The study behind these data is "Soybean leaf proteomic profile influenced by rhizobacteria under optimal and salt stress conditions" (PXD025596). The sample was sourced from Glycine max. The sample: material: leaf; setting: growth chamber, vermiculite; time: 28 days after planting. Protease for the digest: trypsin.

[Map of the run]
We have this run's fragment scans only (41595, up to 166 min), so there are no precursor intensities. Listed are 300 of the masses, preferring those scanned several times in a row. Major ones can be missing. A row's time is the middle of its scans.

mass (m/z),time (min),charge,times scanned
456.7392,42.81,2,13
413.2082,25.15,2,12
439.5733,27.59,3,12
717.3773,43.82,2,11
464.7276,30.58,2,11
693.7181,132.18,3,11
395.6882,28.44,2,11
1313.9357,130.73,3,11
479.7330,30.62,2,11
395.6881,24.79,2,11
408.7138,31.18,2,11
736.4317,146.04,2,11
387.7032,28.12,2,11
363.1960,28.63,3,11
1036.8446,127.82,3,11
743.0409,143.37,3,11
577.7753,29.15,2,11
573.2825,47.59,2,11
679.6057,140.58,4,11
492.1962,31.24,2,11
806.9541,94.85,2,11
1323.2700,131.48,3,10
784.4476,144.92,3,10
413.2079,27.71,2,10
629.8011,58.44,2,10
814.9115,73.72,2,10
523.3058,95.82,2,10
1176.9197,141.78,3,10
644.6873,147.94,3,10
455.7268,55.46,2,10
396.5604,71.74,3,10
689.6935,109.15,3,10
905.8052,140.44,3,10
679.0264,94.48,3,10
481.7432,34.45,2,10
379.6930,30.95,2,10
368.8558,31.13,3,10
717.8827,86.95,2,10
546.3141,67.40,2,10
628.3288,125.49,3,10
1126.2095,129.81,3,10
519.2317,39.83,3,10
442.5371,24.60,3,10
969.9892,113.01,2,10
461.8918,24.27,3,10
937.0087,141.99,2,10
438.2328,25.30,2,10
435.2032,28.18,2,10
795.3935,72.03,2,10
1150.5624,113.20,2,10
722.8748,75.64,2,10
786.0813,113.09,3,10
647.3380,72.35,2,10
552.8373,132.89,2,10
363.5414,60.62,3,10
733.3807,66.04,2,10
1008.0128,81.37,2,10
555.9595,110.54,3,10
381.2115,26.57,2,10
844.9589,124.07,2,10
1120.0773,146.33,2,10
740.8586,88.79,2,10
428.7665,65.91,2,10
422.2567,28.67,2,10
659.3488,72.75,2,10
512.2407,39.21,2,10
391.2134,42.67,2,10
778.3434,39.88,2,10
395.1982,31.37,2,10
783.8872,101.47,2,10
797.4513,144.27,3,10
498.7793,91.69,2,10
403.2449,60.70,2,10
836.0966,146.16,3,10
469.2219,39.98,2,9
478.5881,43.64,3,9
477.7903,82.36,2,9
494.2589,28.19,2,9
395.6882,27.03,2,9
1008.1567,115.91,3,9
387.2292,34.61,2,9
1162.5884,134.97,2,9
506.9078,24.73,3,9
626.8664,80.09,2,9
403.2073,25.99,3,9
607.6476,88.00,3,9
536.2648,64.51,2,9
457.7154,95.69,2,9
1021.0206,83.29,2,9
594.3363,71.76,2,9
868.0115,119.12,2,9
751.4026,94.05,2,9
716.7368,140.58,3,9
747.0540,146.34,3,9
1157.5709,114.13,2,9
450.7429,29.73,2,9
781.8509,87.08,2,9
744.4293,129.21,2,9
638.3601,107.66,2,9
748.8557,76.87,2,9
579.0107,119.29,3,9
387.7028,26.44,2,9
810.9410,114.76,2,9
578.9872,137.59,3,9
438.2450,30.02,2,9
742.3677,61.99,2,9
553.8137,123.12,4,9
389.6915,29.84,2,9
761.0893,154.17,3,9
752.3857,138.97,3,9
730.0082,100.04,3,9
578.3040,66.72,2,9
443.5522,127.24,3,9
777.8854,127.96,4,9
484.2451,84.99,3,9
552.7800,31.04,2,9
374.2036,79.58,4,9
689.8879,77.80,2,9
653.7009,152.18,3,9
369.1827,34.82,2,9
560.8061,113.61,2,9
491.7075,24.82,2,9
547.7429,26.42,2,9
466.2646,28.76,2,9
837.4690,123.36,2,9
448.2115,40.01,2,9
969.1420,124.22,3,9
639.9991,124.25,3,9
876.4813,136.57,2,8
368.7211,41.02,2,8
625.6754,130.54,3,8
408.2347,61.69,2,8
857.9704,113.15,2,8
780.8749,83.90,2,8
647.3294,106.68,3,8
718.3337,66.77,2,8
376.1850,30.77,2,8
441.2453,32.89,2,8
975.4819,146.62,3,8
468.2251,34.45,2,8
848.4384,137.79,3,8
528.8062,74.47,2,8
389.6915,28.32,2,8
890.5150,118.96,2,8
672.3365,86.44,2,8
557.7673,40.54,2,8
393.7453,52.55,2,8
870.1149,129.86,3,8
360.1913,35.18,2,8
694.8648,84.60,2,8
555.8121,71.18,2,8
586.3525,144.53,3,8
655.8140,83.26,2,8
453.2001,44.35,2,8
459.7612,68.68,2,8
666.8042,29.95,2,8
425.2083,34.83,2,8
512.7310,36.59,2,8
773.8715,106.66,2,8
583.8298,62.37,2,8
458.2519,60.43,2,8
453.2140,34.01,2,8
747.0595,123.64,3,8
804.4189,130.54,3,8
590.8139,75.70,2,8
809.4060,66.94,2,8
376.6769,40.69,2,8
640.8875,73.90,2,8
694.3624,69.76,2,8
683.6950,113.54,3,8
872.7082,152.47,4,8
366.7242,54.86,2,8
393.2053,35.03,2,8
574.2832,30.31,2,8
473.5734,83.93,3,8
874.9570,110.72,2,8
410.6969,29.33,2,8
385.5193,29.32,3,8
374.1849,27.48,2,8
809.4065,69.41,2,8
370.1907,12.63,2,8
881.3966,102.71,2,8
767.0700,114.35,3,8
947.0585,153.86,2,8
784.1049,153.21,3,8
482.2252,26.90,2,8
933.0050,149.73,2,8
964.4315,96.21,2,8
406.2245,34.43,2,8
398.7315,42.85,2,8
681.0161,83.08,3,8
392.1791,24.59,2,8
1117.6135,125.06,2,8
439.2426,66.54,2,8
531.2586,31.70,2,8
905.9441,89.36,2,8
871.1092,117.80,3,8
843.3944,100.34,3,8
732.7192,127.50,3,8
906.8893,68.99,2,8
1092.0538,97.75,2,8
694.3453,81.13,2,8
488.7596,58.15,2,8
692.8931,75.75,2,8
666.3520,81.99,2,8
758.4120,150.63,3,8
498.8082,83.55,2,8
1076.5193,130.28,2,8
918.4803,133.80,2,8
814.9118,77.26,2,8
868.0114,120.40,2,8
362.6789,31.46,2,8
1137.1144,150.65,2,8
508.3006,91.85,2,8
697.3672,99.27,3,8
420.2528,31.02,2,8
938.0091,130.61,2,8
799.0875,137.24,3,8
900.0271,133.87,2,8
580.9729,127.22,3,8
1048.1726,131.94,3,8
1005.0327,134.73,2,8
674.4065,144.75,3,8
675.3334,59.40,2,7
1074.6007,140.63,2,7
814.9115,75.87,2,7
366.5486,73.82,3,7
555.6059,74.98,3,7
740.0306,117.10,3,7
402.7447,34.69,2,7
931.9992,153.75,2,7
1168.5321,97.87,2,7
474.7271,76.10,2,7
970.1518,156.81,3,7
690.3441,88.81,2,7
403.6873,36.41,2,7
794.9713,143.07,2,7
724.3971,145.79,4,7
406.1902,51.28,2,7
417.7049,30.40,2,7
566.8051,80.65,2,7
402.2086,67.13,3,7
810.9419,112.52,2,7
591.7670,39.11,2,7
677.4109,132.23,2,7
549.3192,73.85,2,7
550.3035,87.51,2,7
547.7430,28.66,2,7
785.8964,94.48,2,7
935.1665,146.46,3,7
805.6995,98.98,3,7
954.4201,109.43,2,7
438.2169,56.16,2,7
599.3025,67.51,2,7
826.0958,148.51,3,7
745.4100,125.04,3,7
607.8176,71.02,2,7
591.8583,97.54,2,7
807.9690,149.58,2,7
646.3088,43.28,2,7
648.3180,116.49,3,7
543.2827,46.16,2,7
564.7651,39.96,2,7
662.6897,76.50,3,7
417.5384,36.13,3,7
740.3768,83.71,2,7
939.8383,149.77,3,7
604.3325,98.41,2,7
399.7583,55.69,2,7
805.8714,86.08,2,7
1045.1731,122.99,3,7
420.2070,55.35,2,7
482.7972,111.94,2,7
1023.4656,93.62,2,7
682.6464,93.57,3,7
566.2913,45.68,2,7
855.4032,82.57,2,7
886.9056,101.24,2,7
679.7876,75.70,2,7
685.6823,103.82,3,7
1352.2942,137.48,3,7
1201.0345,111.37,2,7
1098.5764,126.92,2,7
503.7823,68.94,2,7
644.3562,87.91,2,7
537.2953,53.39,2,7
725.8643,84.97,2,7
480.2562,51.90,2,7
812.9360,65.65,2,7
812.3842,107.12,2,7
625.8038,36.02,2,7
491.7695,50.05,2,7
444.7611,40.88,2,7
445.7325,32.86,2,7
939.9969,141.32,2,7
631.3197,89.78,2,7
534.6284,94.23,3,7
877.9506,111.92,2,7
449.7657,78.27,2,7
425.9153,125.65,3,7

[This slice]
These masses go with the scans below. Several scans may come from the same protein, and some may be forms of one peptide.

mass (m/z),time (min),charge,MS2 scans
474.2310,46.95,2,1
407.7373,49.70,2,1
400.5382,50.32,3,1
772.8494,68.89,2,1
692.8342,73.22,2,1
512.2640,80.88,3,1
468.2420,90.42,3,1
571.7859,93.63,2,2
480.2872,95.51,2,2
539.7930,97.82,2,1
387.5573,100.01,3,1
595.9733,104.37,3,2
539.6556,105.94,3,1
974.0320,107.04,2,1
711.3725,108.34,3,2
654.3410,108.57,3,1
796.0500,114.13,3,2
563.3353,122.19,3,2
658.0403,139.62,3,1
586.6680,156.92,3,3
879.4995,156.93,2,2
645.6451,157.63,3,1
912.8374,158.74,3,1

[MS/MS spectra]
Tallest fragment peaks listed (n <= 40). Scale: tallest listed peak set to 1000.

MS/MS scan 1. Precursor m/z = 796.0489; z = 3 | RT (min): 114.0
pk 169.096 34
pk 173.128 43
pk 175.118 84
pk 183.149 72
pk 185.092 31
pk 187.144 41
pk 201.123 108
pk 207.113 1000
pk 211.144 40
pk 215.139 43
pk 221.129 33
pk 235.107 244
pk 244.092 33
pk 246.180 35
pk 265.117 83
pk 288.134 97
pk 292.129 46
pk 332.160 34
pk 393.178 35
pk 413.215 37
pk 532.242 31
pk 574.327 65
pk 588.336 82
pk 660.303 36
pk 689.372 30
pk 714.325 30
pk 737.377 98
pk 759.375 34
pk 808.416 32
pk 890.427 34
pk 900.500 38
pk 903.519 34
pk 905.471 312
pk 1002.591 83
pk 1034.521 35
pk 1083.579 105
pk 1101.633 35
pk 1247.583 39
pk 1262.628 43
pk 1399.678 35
Fragment annotation: [(246.180, "y2+"), (574.327, "y5+"), (737.377, "y6+"), (808.416, "y7+"), (905.471, "y8+"), (1034.521, "y9+"), (1262.628, "y11+"), (1399.678, "y12+"), (235.107, "b2+"), (292.129, "b3+"), (393.178, "b4+"), (207.113, "a2+"), (169.096, "internal PA"), (332.160, "internal PAY"), (532.242, "internal PAYAE")]
Rank 1: SFGTFVNSFHDLEPAYAEQVK 0.99
Protein: Glycosyltransferase (LOC100815146, I1JE14)

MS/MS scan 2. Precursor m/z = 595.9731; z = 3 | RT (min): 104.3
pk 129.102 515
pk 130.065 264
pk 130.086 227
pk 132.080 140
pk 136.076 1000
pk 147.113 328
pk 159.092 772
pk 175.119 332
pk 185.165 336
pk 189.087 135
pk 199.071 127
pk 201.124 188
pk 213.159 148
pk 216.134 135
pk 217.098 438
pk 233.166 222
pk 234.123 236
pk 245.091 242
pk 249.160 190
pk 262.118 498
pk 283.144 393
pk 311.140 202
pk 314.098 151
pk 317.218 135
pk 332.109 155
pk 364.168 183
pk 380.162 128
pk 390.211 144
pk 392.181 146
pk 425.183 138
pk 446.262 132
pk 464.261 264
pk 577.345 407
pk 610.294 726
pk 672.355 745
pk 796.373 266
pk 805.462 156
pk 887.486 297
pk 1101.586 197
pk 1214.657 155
Fragment annotation: [(147.113, "y1+"), (317.218, "y3+"), (446.262, "y4+"), (672.355, "y6+"), (887.486, "y8+"), (1101.586, "y10+"), (1214.657, "y11+"), (262.118, "b2+"), (129.102, "y1-H2O+"), (130.086, "y1-NH3+"), (245.091, "b2-NH3+"), (234.123, "a2+"), (392.181, "internal YLD"), (425.183, "internal NFY"), (136.076, "imm Y")]
Rank 1: FNFYLDVSKPEEGLK 0.99
Protein: Prolyl endopeptidase (LOC100820540, I1NF29)

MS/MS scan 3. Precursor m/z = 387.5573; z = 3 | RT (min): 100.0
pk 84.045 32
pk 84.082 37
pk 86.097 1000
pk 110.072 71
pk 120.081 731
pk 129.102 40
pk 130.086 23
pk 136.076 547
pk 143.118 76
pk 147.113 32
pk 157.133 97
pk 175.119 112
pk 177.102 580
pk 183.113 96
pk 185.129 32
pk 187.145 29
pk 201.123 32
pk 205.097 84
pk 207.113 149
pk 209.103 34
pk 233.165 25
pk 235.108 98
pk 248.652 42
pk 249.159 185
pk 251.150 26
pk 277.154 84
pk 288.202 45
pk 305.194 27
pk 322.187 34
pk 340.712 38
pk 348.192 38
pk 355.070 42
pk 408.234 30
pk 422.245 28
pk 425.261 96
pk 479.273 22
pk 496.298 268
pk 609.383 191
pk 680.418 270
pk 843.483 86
Fragment annotation: [(175.119, "y1+"), (288.202, "y2+"), (425.261, "y3+"), (496.298, "y4+"), (248.652, "y4++"), (609.383, "y5+"), (305.194, "y5++"), (680.418, "y6+"), (340.712, "y6++"), (843.483, "y7+"), (422.245, "y7++"), (205.097, "b2+"), (408.234, "y3-NH3+"), (479.273, "y4-NH3+"), (177.102, "a2+"), (157.133, "internal AI-CO"), (185.129, "internal AI"), (207.113, "internal YA-CO"), (209.103, "internal AH"), (235.108, "internal YA"), (249.159, "internal IY-CO"), (251.150, "internal HI"), (277.154, "internal IY"), (322.187, "internal IAH"), (348.192, "internal IYA"), (86.097, "imm L/I"), (110.072, "imm H"), (120.081, "imm F"), (136.076, "imm Y")]
Rank 1: GFIYAIAHIR 0.99
Protein: Prolyl endopeptidase (LOC100820540, I1NF29)

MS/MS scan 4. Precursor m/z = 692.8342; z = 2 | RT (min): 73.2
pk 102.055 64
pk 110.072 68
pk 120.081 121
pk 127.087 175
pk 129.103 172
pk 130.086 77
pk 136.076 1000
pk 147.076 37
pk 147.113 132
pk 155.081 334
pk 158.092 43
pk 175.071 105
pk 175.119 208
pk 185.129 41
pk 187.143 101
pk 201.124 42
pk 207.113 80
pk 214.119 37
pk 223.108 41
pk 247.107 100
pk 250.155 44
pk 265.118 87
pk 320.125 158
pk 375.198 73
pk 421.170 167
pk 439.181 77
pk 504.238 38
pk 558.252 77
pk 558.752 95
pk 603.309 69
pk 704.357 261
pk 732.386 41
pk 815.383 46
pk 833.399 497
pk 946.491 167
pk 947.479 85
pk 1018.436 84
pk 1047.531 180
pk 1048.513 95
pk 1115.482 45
Fragment annotation: [(175.119, "y1+"), (375.198, "y3+"), (504.238, "y4+"), (603.309, "y5+"), (704.357, "y6+"), (833.399, "y7+"), (946.491, "y8+"), (1047.531, "y9+"), (175.071, "b2+"), (439.181, "b4+"), (158.092, "y1-NH3+"), (815.383, "y7-H2O+"), (320.125, "b3-H2O+"), (421.170, "b4-H2O+"), (147.076, "a2+"), (201.124, "internal TV"), (247.107, "internal YT-H2O"), (265.118, "internal YT"), (102.055, "imm E"), (136.076, "imm Y")]
Rank 1: SSYTIETVEAER 0.99
Protein: COP9 signalosome complex subunit 6 (LOC100786026, I1KFU0)

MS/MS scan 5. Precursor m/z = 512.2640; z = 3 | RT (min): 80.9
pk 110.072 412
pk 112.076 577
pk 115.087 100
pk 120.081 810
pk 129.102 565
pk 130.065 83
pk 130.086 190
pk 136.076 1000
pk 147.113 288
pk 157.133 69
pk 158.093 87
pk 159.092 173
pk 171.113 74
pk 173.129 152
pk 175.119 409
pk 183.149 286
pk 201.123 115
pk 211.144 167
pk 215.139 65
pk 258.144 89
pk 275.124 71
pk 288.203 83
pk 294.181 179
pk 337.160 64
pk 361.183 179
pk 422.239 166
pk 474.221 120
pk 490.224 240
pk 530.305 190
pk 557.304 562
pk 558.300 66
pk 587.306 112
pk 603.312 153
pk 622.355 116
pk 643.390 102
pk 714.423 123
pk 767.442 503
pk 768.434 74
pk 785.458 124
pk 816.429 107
Fragment annotation: [(147.113, "y1+"), (294.181, "y2+"), (422.239, "y4+"), (622.355, "y6+"), (337.160, "b3+"), (474.221, "b4+"), (587.306, "b5+"), (129.102, "y1-H2O+"), (130.086, "y1-NH3+"), (258.144, "internal SIG"), (110.072, "imm H"), (120.081, "imm F"), (136.076, "imm Y")]
Rank 1: AQHHLYYSIGAFK 0.99
Protein: Prolyl endopeptidase (LOC100820540, I1NF29)

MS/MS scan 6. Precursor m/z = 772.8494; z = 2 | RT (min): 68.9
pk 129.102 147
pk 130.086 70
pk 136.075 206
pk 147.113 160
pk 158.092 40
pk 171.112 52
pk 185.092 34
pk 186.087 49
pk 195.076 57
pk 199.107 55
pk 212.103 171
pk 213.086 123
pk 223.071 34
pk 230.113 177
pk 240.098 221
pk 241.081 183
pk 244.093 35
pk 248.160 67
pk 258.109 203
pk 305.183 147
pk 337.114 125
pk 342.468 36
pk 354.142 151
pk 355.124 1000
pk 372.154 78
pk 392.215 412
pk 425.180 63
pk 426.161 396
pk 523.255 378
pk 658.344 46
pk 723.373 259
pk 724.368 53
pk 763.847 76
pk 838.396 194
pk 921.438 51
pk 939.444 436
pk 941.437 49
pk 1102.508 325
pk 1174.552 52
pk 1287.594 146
Fragment annotation: [(147.113, "y1+"), (248.160, "y2+"), (305.183, "y3+"), (392.215, "y4+"), (523.255, "y5+"), (723.373, "y7+"), (838.396, "y8+"), (939.444, "y9+"), (1102.508, "y10+"), (1287.594, "y12+"), (258.109, "b2+"), (372.154, "b3+"), (129.102, "y1-H2O+"), (130.086, "y1-NH3+"), (921.438, "y9-H2O+"), (240.098, "b2-H2O+"), (241.081, "b2-NH3+"), (354.142, "b3-H2O+"), (355.124, "b3-NH3+"), (425.180, "b4-H2O+"), (426.161, "b4-NH3+"), (230.113, "a2+"), (763.847, "parent-H2O++"), (158.092, "internal NA-CO"), (186.087, "internal NA"), (244.093, "internal EN"), (136.075, "imm Y")]
Rank 1: QENAYTDSIMSGTK 0.99
Protein: Prolyl endopeptidase (LOC100820540, I1NF29)

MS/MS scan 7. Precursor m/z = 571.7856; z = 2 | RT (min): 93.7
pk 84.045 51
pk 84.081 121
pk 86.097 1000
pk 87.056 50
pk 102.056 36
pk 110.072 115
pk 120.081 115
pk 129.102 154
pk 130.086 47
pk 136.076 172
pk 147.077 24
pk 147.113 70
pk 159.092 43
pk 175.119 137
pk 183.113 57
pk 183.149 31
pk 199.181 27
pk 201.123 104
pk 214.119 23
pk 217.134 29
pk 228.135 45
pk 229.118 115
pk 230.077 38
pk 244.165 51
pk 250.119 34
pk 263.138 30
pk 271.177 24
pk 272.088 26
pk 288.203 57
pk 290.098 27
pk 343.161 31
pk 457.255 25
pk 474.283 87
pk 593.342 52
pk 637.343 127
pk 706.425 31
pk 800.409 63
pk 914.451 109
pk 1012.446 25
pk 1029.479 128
Fragment annotation: [(175.119, "y1+"), (288.203, "y2+"), (474.283, "y3+"), (637.343, "y4+"), (800.409, "y5+"), (914.451, "y6+"), (1029.479, "y7+"), (229.118, "b2+"), (343.161, "b3+"), (271.177, "y2-NH3+"), (457.255, "y3-NH3+"), (1012.446, "y7-NH3+"), (201.123, "a2+"), (230.077, "internal DN"), (86.097, "imm L/I"), (87.056, "imm N"), (136.076, "imm Y"), (159.092, "imm W")]
Rank 1: IDNYYWLR 0.99
Protein: Prolyl endopeptidase (LOC100820540, I1NF29)

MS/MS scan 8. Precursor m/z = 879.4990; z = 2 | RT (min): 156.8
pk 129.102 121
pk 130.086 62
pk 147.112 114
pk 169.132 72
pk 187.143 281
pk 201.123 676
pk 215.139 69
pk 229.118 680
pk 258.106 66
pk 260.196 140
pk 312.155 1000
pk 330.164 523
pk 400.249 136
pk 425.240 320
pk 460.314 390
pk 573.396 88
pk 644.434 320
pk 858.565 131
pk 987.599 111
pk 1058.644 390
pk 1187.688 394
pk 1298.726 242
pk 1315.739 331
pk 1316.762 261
Fragment annotation: [(147.112, "y1+"), (260.196, "y2+"), (460.314, "y4+"), (573.396, "y5+"), (644.434, "y6+"), (858.565, "y8+"), (987.599, "y9+"), (1058.644, "y10+"), (1187.688, "y11+"), (1315.739, "y12+"), (229.118, "b2+"), (330.164, "b3+"), (129.102, "y1-H2O+"), (130.086, "y1-NH3+"), (1298.726, "y12-NH3+"), (312.155, "b3-H2O+"), (425.240, "b4-H2O+"), (201.123, "a2+"), (187.143, "internal LT-CO"), (215.139, "internal LT"), (258.106, "internal QE")]
Rank 1: DLTLQEAETIALSILK 0.99
Protein: Proteasome subunit alpha type-5 (PAE1, Q9M4T8)

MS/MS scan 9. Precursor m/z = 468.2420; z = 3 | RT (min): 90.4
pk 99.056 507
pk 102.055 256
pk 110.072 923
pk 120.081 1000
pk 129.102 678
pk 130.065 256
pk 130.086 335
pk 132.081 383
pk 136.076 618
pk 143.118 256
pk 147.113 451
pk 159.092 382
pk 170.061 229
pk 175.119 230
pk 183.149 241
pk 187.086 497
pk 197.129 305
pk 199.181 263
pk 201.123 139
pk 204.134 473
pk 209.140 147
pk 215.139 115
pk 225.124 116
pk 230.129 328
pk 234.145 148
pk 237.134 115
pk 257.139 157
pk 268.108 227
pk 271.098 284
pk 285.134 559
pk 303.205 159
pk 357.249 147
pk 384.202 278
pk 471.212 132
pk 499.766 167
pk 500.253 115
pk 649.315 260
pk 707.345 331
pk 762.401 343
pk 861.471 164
Fragment annotation: [(147.113, "y1+"), (234.145, "y2+"), (649.315, "y6+"), (762.401, "y7+"), (861.471, "y8+"), (499.766, "y9++"), (129.102, "y1-H2O+"), (130.086, "y1-NH3+"), (230.129, "a2+"), (384.202, "internal FHV"), (471.212, "internal WFH"), (102.055, "imm E"), (110.072, "imm H"), (120.081, "imm F"), (159.092, "imm W")]
Rank 1: AWFHVLGTEQSK 0.98
Protein: Prolyl endopeptidase (LOC100820540, I1NF29)

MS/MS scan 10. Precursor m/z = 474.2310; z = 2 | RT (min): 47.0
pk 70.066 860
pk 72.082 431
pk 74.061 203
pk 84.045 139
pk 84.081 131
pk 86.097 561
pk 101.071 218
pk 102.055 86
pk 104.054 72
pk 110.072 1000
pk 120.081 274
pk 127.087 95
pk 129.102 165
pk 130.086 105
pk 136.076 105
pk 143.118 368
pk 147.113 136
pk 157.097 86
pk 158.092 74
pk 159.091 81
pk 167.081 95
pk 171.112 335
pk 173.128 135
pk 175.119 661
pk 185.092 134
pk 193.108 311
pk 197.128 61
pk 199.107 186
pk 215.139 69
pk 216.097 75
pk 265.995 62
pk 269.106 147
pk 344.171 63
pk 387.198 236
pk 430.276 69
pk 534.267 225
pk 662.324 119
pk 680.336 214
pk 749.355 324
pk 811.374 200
Fragment annotation: [(175.119, "y1+"), (387.198, "y3+"), (534.267, "y4+"), (662.324, "y5+"), (749.355, "y6+"), (199.107, "b2+"), (158.092, "y1-NH3+"), (74.061, "a1+"), (171.112, "a2+"), (70.066, "imm P"), (84.045, "imm Q-NH3"), (101.071, "imm Q"), (120.081, "imm F")]
Rank 1: TPSQFPDR 0.99
Protein: Glycosyltransferase (LOC100815146, I1JE14)

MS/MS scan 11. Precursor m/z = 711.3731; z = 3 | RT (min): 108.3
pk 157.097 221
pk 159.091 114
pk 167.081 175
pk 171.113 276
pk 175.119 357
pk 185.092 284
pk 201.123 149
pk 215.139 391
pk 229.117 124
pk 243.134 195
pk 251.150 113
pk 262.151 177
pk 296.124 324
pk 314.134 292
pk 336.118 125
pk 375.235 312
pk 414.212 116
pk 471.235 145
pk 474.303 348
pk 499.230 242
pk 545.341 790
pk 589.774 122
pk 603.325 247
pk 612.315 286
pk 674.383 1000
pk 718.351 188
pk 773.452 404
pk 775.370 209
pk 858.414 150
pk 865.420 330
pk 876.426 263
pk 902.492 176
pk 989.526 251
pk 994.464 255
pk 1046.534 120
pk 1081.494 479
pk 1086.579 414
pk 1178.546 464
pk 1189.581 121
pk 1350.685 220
Fragment annotation: [(175.119, "y1+"), (262.151, "y2+"), (375.235, "y3+"), (474.303, "y4+"), (545.341, "y5+"), (674.383, "y6+"), (773.452, "y7+"), (902.492, "y8+"), (989.526, "y9+"), (1086.579, "y10+"), (1350.685, "y12+"), (171.113, "b2+"), (1046.534, "b9+"), (157.097, "internal PS-CO"), (167.081, "internal PS-H2O"), (185.092, "internal PS"), (201.123, "internal IS"), (229.117, "internal EV"), (251.150, "internal HL"), (296.124, "internal PSE-H2O"), (314.134, "internal PSE"), (414.212, "internal YHL"), (499.230, "internal PTYH"), (612.315, "internal PTYHL")]
Rank 1: VAPTYHLYTPSEVEAVISR 0.99
Protein: Proteasome subunit alpha type-5 (PAE1, Q9M4T8)
Likely also present: LEPSEFDEWIR, 2+, precursor 710.84. Ions: b2+ 243.134, y4+ 603.325, y5+ 718.351, y6+ 865.420, y7+ 994.464, y8+ 1081.494, y9+ 1178.546

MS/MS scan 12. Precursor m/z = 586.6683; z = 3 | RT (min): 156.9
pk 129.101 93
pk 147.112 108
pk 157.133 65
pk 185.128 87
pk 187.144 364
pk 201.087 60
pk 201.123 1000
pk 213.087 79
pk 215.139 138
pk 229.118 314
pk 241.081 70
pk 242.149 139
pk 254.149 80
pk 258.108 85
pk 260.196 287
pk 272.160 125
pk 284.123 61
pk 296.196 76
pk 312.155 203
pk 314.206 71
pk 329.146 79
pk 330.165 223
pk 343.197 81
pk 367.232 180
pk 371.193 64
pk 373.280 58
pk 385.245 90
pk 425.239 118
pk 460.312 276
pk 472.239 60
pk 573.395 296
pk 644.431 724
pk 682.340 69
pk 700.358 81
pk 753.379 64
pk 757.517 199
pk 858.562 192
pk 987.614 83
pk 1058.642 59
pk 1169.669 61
The same neutral mass as scan 8, at another charge and at about the same time. The peaks in common include scan 8's y1+, y2+, y4+, y5+, y6+, y8+, y9+ and y10+.
Fragment annotation: [(147.112, "y1+"), (260.196, "y2+"), (373.280, "y3+"), (187.144, "y3++"), (460.312, "y4+"), (573.395, "y5+"), (644.431, "y6+"), (757.517, "y7+"), (858.562, "y8+"), (987.614, "y9+"), (1058.642, "y10+"), (229.118, "b2+"), (330.165, "b3+"), (129.101, "y1-H2O+"), (314.206, "y6-NH3++"), (1169.669, "y11-H2O+"), (312.155, "b3-H2O+"), (425.239, "b4-H2O+"), (682.340, "b6-H2O+"), (753.379, "b7-H2O+"), (201.123, "a2+"), (157.133, "internal IA-CO"), (185.128, "internal IA"), (201.087, "internal EA"), (215.139, "internal LT"), (242.149, "internal LQ"), (254.149, "internal ALS-H2O"), (258.108, "internal QE"), (272.160, "internal ALS"), (329.146, "internal QEA"), (343.197, "internal TLQ"), (371.193, "internal LQE"), (385.245, "internal IALS"), (472.239, "internal TLQE")]
Rank 1: DLTLQEAETIALSILK 0.99
Protein: Proteasome subunit alpha type-5 (PAE1, Q9M4T8)

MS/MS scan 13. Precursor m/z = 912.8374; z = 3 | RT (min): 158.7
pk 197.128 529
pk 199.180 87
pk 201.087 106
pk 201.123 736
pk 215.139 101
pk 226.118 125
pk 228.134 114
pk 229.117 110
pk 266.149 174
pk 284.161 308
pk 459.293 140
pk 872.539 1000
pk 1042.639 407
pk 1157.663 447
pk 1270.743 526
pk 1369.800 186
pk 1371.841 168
Fragment annotation: [(872.539, "y7+"), (1042.639, "y9+"), (1157.663, "y10+"), (1270.743, "y11+"), (1369.800, "y12+"), (229.117, "b2+"), (201.123, "a2+"), (197.128, "internal PV"), (226.118, "internal PQ"), (266.149, "internal PVS-H2O"), (284.161, "internal PVS")]
Rank 1: DLPVSIFESELHVIDGIPQLIFVR 0.90
Protein: COP9 signalosome complex subunit 6 (LOC100786026, I1KFU0)

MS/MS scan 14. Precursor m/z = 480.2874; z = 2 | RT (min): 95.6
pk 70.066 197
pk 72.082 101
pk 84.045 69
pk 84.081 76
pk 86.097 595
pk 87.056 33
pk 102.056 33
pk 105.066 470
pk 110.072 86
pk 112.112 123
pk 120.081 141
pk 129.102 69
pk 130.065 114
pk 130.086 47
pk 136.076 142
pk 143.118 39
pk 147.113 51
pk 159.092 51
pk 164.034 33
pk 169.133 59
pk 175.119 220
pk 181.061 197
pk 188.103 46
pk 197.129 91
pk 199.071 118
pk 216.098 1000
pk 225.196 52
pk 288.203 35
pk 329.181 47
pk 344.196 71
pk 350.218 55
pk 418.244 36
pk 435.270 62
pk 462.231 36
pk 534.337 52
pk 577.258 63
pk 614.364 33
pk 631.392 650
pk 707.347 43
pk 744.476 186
Fragment annotation: [(175.119, "y1+"), (288.203, "y2+"), (435.270, "y3+"), (534.337, "y4+"), (631.392, "y5+"), (744.476, "y6+"), (216.098, "b2+"), (329.181, "b3+"), (418.244, "y3-NH3+"), (614.364, "y5-NH3+"), (199.071, "b2-NH3+"), (188.103, "a2+"), (169.133, "internal PV-CO"), (197.129, "internal PV"), (344.196, "internal PVF"), (70.066, "imm P"), (72.082, "imm V"), (84.045, "imm Q-NH3"), (86.097, "imm L/I"), (120.081, "imm F")]
Rank 1: SQLPVFLR 0.99
Protein: Glycosyltransferase (LOC100815146, I1JE14)

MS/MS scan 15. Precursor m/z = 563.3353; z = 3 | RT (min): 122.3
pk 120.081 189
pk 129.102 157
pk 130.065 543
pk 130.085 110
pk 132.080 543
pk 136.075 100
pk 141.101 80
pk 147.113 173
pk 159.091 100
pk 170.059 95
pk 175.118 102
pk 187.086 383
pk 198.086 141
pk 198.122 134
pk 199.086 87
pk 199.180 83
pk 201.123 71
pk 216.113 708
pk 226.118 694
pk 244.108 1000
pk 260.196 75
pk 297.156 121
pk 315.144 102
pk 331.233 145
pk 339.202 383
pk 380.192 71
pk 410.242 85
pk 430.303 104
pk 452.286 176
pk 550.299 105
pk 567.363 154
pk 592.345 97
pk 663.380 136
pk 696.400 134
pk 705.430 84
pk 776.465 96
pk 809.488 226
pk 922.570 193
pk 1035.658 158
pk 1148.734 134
Fragment annotation: [(147.113, "y1+"), (260.196, "y2+"), (331.233, "y3+"), (430.303, "y4+"), (567.363, "y5+"), (696.400, "y6+"), (809.488, "y7+"), (922.570, "y8+"), (1035.658, "y9+"), (1148.734, "y10+"), (244.108, "b2+"), (315.144, "b3+"), (129.102, "y1-H2O+"), (130.085, "y1-NH3+"), (216.113, "a2+"), (198.122, "internal PQ-CO"), (226.118, "internal PQ"), (297.156, "internal APQ"), (339.202, "internal PQL"), (380.192, "internal LEH"), (410.242, "internal APQL"), (452.286, "internal PQLL"), (159.091, "imm W")]
Rank 1: GWAPQLLILEHVAIK 0.99
Protein: Glycosyltransferase (LOC100815146, I1JE14)

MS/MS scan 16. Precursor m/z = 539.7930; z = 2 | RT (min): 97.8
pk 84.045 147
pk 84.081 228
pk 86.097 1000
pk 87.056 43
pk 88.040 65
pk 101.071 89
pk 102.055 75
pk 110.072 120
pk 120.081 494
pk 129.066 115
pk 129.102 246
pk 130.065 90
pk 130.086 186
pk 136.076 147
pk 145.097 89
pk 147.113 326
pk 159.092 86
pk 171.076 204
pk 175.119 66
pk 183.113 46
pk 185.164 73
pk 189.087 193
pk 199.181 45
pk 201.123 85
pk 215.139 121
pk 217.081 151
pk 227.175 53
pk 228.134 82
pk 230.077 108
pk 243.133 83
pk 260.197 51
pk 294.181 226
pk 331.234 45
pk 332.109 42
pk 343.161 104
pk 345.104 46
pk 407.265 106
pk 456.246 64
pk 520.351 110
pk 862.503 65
Fragment annotation: [(147.113, "y1+"), (294.181, "y2+"), (407.265, "y3+"), (520.351, "y4+"), (862.503, "y7+"), (217.081, "b2+"), (332.109, "b3+"), (129.102, "y1-H2O+"), (130.086, "y1-NH3+"), (189.087, "a2+"), (199.181, "internal IL-CO"), (227.175, "internal IL"), (228.134, "internal NI"), (230.077, "internal DN"), (343.161, "internal DNI"), (345.104, "internal DDN"), (456.246, "internal DNIL"), (84.081, "imm K-NH3"), (86.097, "imm L/I"), (87.056, "imm N"), (88.040, "imm D"), (120.081, "imm F")]
Rank 1: TDDNILLFK 0.99
Protein: Prolyl endopeptidase (LOC100820540, I1NF29)

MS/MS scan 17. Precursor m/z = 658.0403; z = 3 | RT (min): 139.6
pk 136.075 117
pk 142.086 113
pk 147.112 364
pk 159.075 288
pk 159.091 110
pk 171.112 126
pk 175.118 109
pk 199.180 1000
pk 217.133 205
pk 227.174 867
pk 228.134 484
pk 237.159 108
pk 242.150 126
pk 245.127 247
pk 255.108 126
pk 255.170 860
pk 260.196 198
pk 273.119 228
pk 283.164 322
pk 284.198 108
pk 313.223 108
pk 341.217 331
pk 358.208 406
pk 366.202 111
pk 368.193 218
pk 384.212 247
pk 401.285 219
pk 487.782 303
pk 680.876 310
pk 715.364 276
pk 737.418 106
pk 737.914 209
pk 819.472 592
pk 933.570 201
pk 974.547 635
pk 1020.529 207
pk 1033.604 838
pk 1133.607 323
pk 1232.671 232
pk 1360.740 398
Fragment annotation: [(147.112, "y1+"), (1020.529, "y8+"), (1133.607, "y9+"), (1232.671, "y10+"), (1360.740, "y12+"), (680.876, "y12++"), (737.418, "y13++"), (159.075, "b2+"), (273.119, "b4+"), (255.108, "b4-H2O+"), (368.193, "b5-H2O+"), (228.134, "internal GGL"), (242.150, "internal IGA"), (284.198, "internal GLL"), (341.217, "internal GGLL")]
Rank 1: SAGGLLIGAVLNMRPDLFK 0.90
Protein: Prolyl endopeptidase (LOC100820540, I1NF29)

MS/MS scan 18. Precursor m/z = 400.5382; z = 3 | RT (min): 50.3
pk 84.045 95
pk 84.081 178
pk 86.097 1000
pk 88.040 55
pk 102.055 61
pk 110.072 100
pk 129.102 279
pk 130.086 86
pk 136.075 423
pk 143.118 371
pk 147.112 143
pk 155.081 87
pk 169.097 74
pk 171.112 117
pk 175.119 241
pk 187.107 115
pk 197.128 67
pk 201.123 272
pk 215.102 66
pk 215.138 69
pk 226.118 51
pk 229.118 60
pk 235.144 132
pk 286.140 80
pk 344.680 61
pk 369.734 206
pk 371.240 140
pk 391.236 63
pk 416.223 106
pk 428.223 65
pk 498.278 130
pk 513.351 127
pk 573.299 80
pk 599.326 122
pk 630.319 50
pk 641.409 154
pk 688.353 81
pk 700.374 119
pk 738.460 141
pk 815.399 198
Fragment annotation: [(175.119, "y1+"), (498.278, "y4+"), (599.326, "y5+"), (700.374, "y6+"), (815.399, "y7+"), (215.102, "b2+"), (187.107, "a2+"), (286.140, "internal DGI"), (86.097, "imm L/I"), (88.040, "imm D"), (110.072, "imm H")]
Rank 1: VDGIDTTVSHR 0.99
Protein: Prolyl endopeptidase (LOC100820540, I1NF29)

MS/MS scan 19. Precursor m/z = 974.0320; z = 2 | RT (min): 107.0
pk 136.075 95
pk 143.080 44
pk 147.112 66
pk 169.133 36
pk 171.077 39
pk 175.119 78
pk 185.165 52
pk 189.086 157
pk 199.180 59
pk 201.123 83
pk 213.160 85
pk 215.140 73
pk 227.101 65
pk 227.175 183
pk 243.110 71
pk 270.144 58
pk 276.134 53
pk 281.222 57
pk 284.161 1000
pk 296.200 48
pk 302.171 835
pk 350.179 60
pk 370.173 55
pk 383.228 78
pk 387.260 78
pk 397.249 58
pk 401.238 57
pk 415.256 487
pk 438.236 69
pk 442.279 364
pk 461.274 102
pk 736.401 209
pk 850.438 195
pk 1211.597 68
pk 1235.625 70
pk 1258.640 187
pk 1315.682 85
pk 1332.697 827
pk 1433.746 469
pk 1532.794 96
Fragment annotation: [(147.112, "y1+"), (461.274, "y4+"), (736.401, "y6+"), (850.438, "y7+"), (1235.625, "y11+"), (1332.697, "y12+"), (1433.746, "y13+"), (1532.794, "y14+"), (189.086, "b2+"), (302.171, "b3+"), (415.256, "b4+"), (1315.682, "y12-NH3+"), (171.077, "b2-H2O+"), (284.161, "b3-H2O+"), (397.249, "b4-H2O+"), (387.260, "a4+"), (185.165, "internal LV-CO"), (199.180, "internal IL-CO"), (201.123, "internal VT"), (213.160, "internal LV"), (215.140, "internal TI"), (227.175, "internal IL"), (243.110, "internal QN"), (276.134, "internal FQ"), (370.173, "internal PSNA")]
Rank 1: STILVTPSNALNFQNSIK 0.99
Protein: Glycosyltransferase (LOC100815146, I1JE14)

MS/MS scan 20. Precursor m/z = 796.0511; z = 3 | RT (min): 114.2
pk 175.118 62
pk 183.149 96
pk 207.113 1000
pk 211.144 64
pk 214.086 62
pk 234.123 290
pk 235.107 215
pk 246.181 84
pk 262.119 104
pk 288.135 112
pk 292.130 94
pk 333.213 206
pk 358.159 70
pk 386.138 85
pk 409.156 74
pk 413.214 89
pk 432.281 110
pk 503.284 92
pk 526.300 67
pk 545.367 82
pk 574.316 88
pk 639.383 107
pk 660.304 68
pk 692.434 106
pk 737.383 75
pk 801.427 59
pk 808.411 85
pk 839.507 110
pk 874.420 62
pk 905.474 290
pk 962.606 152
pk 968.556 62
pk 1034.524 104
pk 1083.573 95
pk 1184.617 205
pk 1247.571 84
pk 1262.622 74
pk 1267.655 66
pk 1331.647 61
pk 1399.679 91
The same precursor as scan 1 and at about the same time. Recurring here: that scan's y2+, y5+, y6+, y7+, y8+, y9+, y11+ and y12+.
Fragment annotation: [(246.181, "y2+"), (503.284, "y4+"), (574.316, "y5+"), (737.383, "y6+"), (808.411, "y7+"), (905.474, "y8+"), (1034.524, "y9+"), (1262.622, "y11+"), (1399.679, "y12+"), (874.420, "y15++"), (235.107, "b2+"), (292.130, "b3+"), (207.113, "a2+"), (358.159, "internal DLE")]
Rank 1: SFGTFVNSFHDLEPAYAEQVK 0.99
Protein: Glycosyltransferase (LOC100815146, I1JE14)
Likely also present: NFM[Oxidation]TDEFFLVSVK, 2+, precursor 796.89. Ions: b2+ 262.119, y3+ 333.213, b3+ 409.156, y4+ 432.281, y5+ 545.367, y6+ 692.434, y7+ 839.507, y9+ 1083.573, y10+ 1184.617, y11+ 1331.647

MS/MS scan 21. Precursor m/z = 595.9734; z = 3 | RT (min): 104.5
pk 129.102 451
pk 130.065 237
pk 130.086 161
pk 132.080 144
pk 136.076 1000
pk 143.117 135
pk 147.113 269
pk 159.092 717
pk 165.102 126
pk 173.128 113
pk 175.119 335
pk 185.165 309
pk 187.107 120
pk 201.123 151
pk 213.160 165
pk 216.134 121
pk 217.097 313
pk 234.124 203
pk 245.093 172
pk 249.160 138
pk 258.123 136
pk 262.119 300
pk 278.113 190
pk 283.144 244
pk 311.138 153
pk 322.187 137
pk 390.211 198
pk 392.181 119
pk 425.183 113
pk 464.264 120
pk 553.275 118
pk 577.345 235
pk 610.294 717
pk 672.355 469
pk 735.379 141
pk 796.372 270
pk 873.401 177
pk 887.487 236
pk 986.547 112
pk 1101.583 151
Same precursor as scan 2 and at about the same time. Recurring here: that scan's b2+, y1+, y6+, y8+ and y10+.
Fragment annotation: [(147.113, "y1+"), (672.355, "y6+"), (887.487, "y8+"), (986.547, "y9+"), (1101.583, "y10+"), (262.119, "b2+"), (129.102, "y1-H2O+"), (130.086, "y1-NH3+"), (245.093, "b2-NH3+"), (234.124, "a2+"), (392.181, "internal YLD"), (425.183, "internal NFY"), (136.076, "imm Y")]
Rank 1: FNFYLDVSKPEEGLK 0.90
Protein: Prolyl endopeptidase (LOC100820540, I1NF29)

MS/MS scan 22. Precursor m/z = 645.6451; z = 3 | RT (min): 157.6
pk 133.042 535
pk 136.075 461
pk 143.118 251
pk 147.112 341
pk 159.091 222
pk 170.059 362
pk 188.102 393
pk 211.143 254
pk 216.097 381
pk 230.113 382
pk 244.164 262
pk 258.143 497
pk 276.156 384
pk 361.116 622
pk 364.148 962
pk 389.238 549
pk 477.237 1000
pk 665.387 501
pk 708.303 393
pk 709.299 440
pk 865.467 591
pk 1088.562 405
Fragment annotation: [(147.112, "y1+"), (276.156, "y2+"), (389.238, "y3+"), (665.387, "y5+"), (865.467, "y7+"), (216.097, "b2+"), (258.143, "y2-H2O+"), (708.303, "b6-H2O+"), (188.102, "a2+"), (361.116, "internal C[Carbamidomethyl]AE"), (364.148, "internal FTD"), (477.237, "internal TDFI"), (133.042, "imm C(cam)"), (136.075, "imm Y")]
Rank 1: NTFTDFIAC[Carbamidomethyl]AEYLIEK 0.90
Protein: Prolyl endopeptidase (LOC100820540, I1NF29)

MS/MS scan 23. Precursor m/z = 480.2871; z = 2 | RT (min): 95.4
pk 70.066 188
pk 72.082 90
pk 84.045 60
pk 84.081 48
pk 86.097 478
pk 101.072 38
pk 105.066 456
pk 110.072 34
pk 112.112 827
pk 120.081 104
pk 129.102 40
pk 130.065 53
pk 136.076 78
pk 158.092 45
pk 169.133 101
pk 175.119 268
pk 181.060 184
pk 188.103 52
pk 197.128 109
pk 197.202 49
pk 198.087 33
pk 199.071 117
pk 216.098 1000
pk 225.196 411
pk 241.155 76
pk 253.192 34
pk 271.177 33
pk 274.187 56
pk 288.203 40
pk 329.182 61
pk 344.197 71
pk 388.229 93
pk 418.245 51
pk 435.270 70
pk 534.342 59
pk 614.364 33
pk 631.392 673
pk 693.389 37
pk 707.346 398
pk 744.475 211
The same precursor as scan 14 and at about the same time. Shared peaks include that scan's b2+, b3+, y1+, y2+, y3+, y4+, y5+ and y6+.
Fragment annotation: [(175.119, "y1+"), (288.203, "y2+"), (435.270, "y3+"), (534.342, "y4+"), (631.392, "y5+"), (744.475, "y6+"), (216.098, "b2+"), (329.182, "b3+"), (158.092, "y1-NH3+"), (271.177, "y2-NH3+"), (418.245, "y3-NH3+"), (614.364, "y5-NH3+"), (198.087, "b2-H2O+"), (199.071, "b2-NH3+"), (188.103, "a2+"), (169.133, "internal PV-CO"), (197.128, "internal PV"), (344.197, "internal PVF"), (70.066, "imm P"), (72.082, "imm V"), (84.045, "imm Q-NH3"), (86.097, "imm L/I"), (101.072, "imm Q"), (120.081, "imm F")]
Rank 1: SQLPVFLR 0.99
Protein: Glycosyltransferase (LOC100815146, I1JE14)

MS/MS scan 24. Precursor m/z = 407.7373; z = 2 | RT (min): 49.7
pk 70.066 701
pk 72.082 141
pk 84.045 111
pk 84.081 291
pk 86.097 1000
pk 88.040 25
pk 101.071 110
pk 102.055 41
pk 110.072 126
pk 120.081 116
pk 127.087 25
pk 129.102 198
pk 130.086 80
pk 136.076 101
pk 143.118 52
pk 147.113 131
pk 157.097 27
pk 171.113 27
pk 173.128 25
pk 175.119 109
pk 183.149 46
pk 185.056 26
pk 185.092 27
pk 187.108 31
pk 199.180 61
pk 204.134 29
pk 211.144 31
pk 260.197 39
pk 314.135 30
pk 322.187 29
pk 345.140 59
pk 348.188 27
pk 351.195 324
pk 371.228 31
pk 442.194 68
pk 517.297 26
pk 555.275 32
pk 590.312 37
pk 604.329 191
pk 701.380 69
Fragment annotation: [(147.113, "y1+"), (260.197, "y2+"), (517.297, "y4+"), (604.329, "y5+"), (701.380, "y6+"), (351.195, "y6++"), (211.144, "b2+"), (555.275, "b5+"), (129.102, "y1-H2O+"), (130.086, "y1-NH3+"), (371.228, "y3-NH3+"), (183.149, "a2+"), (157.097, "internal PS-CO"), (185.092, "internal PS"), (314.135, "internal PSE"), (345.140, "internal SEQ"), (442.194, "internal PSEQ"), (70.066, "imm P"), (84.045, "imm E-H2O"), (84.081, "imm K-NH3"), (86.097, "imm L/I"), (101.071, "imm Q"), (102.055, "imm E")]
Rank 1: LPSEQLK 0.80; else something else 0.20
Protein: Glycosyltransferase (LOC100815146, I1JE14), if the peptide is right

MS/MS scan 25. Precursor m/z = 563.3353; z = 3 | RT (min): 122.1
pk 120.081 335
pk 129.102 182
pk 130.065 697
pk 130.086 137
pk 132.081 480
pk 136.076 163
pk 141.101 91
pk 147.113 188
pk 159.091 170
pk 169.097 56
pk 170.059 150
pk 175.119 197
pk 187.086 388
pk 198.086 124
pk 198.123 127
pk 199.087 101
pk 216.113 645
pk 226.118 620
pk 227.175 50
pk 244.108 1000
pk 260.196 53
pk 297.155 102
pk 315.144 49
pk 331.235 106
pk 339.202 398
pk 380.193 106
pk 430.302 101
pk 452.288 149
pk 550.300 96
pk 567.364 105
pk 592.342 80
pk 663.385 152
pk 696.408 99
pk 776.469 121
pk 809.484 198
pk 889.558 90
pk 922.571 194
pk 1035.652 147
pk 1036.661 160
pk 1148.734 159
The same precursor as scan 15 and at about the same time. The peaks in common include scan 15's y3+, y4+, y5+, y6+, y7+, y8+, y9+ and y10+.
Fragment annotation: [(147.113, "y1+"), (260.196, "y2+"), (331.235, "y3+"), (430.302, "y4+"), (567.364, "y5+"), (696.408, "y6+"), (809.484, "y7+"), (922.571, "y8+"), (1035.652, "y9+"), (1148.734, "y10+"), (244.108, "b2+"), (315.144, "b3+"), (129.102, "y1-H2O+"), (130.086, "y1-NH3+"), (216.113, "a2+"), (297.155, "internal APQ"), (339.202, "internal PQL"), (380.193, "internal LEH"), (452.288, "internal PQLL"), (159.091, "imm W"), (1036.661, "y9+ M+1")]
Rank 1: GWAPQLLILEHVAIK 0.99
Protein: Glycosyltransferase (LOC100815146, I1JE14)

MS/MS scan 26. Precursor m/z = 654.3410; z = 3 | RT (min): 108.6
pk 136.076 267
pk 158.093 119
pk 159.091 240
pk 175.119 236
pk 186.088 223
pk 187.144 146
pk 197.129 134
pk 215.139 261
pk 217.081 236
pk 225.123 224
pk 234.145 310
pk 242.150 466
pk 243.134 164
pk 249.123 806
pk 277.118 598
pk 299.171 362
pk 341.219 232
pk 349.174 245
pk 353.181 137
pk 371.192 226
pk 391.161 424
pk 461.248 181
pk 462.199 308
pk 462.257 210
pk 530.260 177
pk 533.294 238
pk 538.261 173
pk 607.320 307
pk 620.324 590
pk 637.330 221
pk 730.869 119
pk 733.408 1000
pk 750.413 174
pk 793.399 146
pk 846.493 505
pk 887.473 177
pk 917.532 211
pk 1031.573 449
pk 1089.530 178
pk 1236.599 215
Fragment annotation: [(175.119, "y1+"), (538.261, "y4+"), (637.330, "y5+"), (750.413, "y6+"), (887.473, "y7+"), (1089.530, "y9+"), (1236.599, "y10+"), (242.150, "b2+"), (371.192, "b3+"), (158.093, "y1-NH3+"), (225.123, "b2-NH3+"), (353.181, "b3-H2O+"), (136.076, "imm Y")]
Rank 1: IQEIQLFSDHLVAYER 0.99
Protein: Prolyl endopeptidase (LOC100820540, I1NF29)
Likely also present: FENAILSALDSK, 2+, precursor 654.35. Ions: y2+ 234.145, b2+ 277.118, y3+ 349.174, b3+ 391.161, b4+ 462.199, y4+ 462.257, y5+ 533.294, y6+ 620.324, y7+ 733.408, y8+ 846.493, y9+ 917.532, y10+ 1031.573

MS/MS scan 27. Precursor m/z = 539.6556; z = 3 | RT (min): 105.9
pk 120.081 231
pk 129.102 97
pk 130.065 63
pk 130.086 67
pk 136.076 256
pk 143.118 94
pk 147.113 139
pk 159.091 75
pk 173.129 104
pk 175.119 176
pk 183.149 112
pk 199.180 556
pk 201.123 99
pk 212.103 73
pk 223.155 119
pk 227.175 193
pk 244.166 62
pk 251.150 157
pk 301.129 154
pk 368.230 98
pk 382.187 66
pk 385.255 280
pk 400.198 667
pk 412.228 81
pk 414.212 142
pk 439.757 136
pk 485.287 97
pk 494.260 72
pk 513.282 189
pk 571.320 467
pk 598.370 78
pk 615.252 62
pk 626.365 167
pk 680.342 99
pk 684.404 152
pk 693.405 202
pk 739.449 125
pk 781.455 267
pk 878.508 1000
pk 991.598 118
Fragment annotation: [(175.119, "y1+"), (385.255, "y3+"), (571.320, "y5+"), (684.404, "y6+"), (781.455, "y7+"), (878.508, "y8+"), (439.757, "y8++"), (991.598, "y9+"), (227.175, "b2+"), (626.365, "b5+"), (739.449, "b6+"), (368.230, "y3-NH3+"), (199.180, "a2+"), (598.370, "a5+"), (223.155, "internal HL-CO"), (251.150, "internal HL"), (301.129, "internal YH"), (400.198, "internal VYH"), (414.212, "internal YHL"), (494.260, "internal PPIGE"), (513.282, "internal IVYH"), (136.076, "imm Y")]
Rank 1: IIVYHLPPIGEPLR 0.99
Protein: Prolyl endopeptidase (LOC100820540, I1NF29)

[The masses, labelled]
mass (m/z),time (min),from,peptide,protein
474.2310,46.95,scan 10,TPSQFPDR,Glycosyltransferase (I1JE14)
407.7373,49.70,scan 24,LPSEQLK (uncertain),"Glycosyltransferase (I1JE14), if the peptide is right"
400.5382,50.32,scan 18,VDGIDTTVSHR,Prolyl endopeptidase (I1NF29)
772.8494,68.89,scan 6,QENAYTDSIMSGTK,Prolyl endopeptidase (I1NF29)
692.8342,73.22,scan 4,SSYTIETVEAER,COP9 signalosome complex subunit 6 (I1KFU0)
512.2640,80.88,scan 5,AQHHLYYSIGAFK,Prolyl endopeptidase (I1NF29)
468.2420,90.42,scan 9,AWFHVLGTEQSK,Prolyl endopeptidase (I1NF29)
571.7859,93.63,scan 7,IDNYYWLR,Prolyl endopeptidase (I1NF29)
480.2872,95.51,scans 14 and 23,SQLPVFLR,Glycosyltransferase (I1JE14)
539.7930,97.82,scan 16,TDDNILLFK,Prolyl endopeptidase (I1NF29)
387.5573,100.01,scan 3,GFIYAIAHIR,Prolyl endopeptidase (I1NF29)
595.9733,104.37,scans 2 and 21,FNFYLDVSKPEEGLK,Prolyl endopeptidase (I1NF29)
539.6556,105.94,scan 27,IIVYHLPPIGEPLR,Prolyl endopeptidase (I1NF29)
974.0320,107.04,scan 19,STILVTPSNALNFQNSIK,Glycosyltransferase (I1JE14)
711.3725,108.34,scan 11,VAPTYHLYTPSEVEAVISR,PAE1
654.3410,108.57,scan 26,IQEIQLFSDHLVAYER,Prolyl endopeptidase (I1NF29)
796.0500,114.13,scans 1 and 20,SFGTFVNSFHDLEPAYAEQVK,Glycosyltransferase (I1JE14)
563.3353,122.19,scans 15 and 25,GWAPQLLILEHVAIK,Glycosyltransferase (I1JE14)
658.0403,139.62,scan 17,SAGGLLIGAVLNMRPDLFK,Prolyl endopeptidase (I1NF29)
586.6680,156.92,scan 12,DLTLQEAETIALSILK,PAE1
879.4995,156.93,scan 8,DLTLQEAETIALSILK,PAE1
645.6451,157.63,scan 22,NTFTDFIAC[Carbamidomethyl]AEYLIEK,Prolyl endopeptidase (I1NF29)
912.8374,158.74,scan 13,DLPVSIFESELHVIDGIPQLIFVR,COP9 signalosome complex subunit 6 (I1KFU0)

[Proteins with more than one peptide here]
- Scans 1, 10, 14, 15, 19, 20, 23 and 25: 5 peptides of Glycosyltransferase (LOC100815146, I1JE14). These scans cover residues 38-55, 171-186, 194-214 and 335-349 of its 475 residues. Scan 24 may belong here too.
- Scans 2, 3, 5, 6, 7, 9, 16, 17, 18, 21, 22, 26 and 27: 12 peptides of Prolyl endopeptidase (LOC100820540, I1NF29). These scans cover residues 82-89, 104-117, 197-209, 275-286, 322-336, 342-352, 393-408, 415-428, 558-567, 587-602, 616-634 and 721-729 of its 766 residues.
- Scans 4 and 13: 2 peptides of COP9 signalosome complex subunit 6 (LOC100786026, I1KFU0). These scans cover residues 157-192 of its 322 residues.
- Scans 8, 11 and 12: 2 peptides of Proteasome subunit alpha type-5 (PAE1, Q9M4T8). These scans cover residues 186-201 and 218-236 of its 237 residues.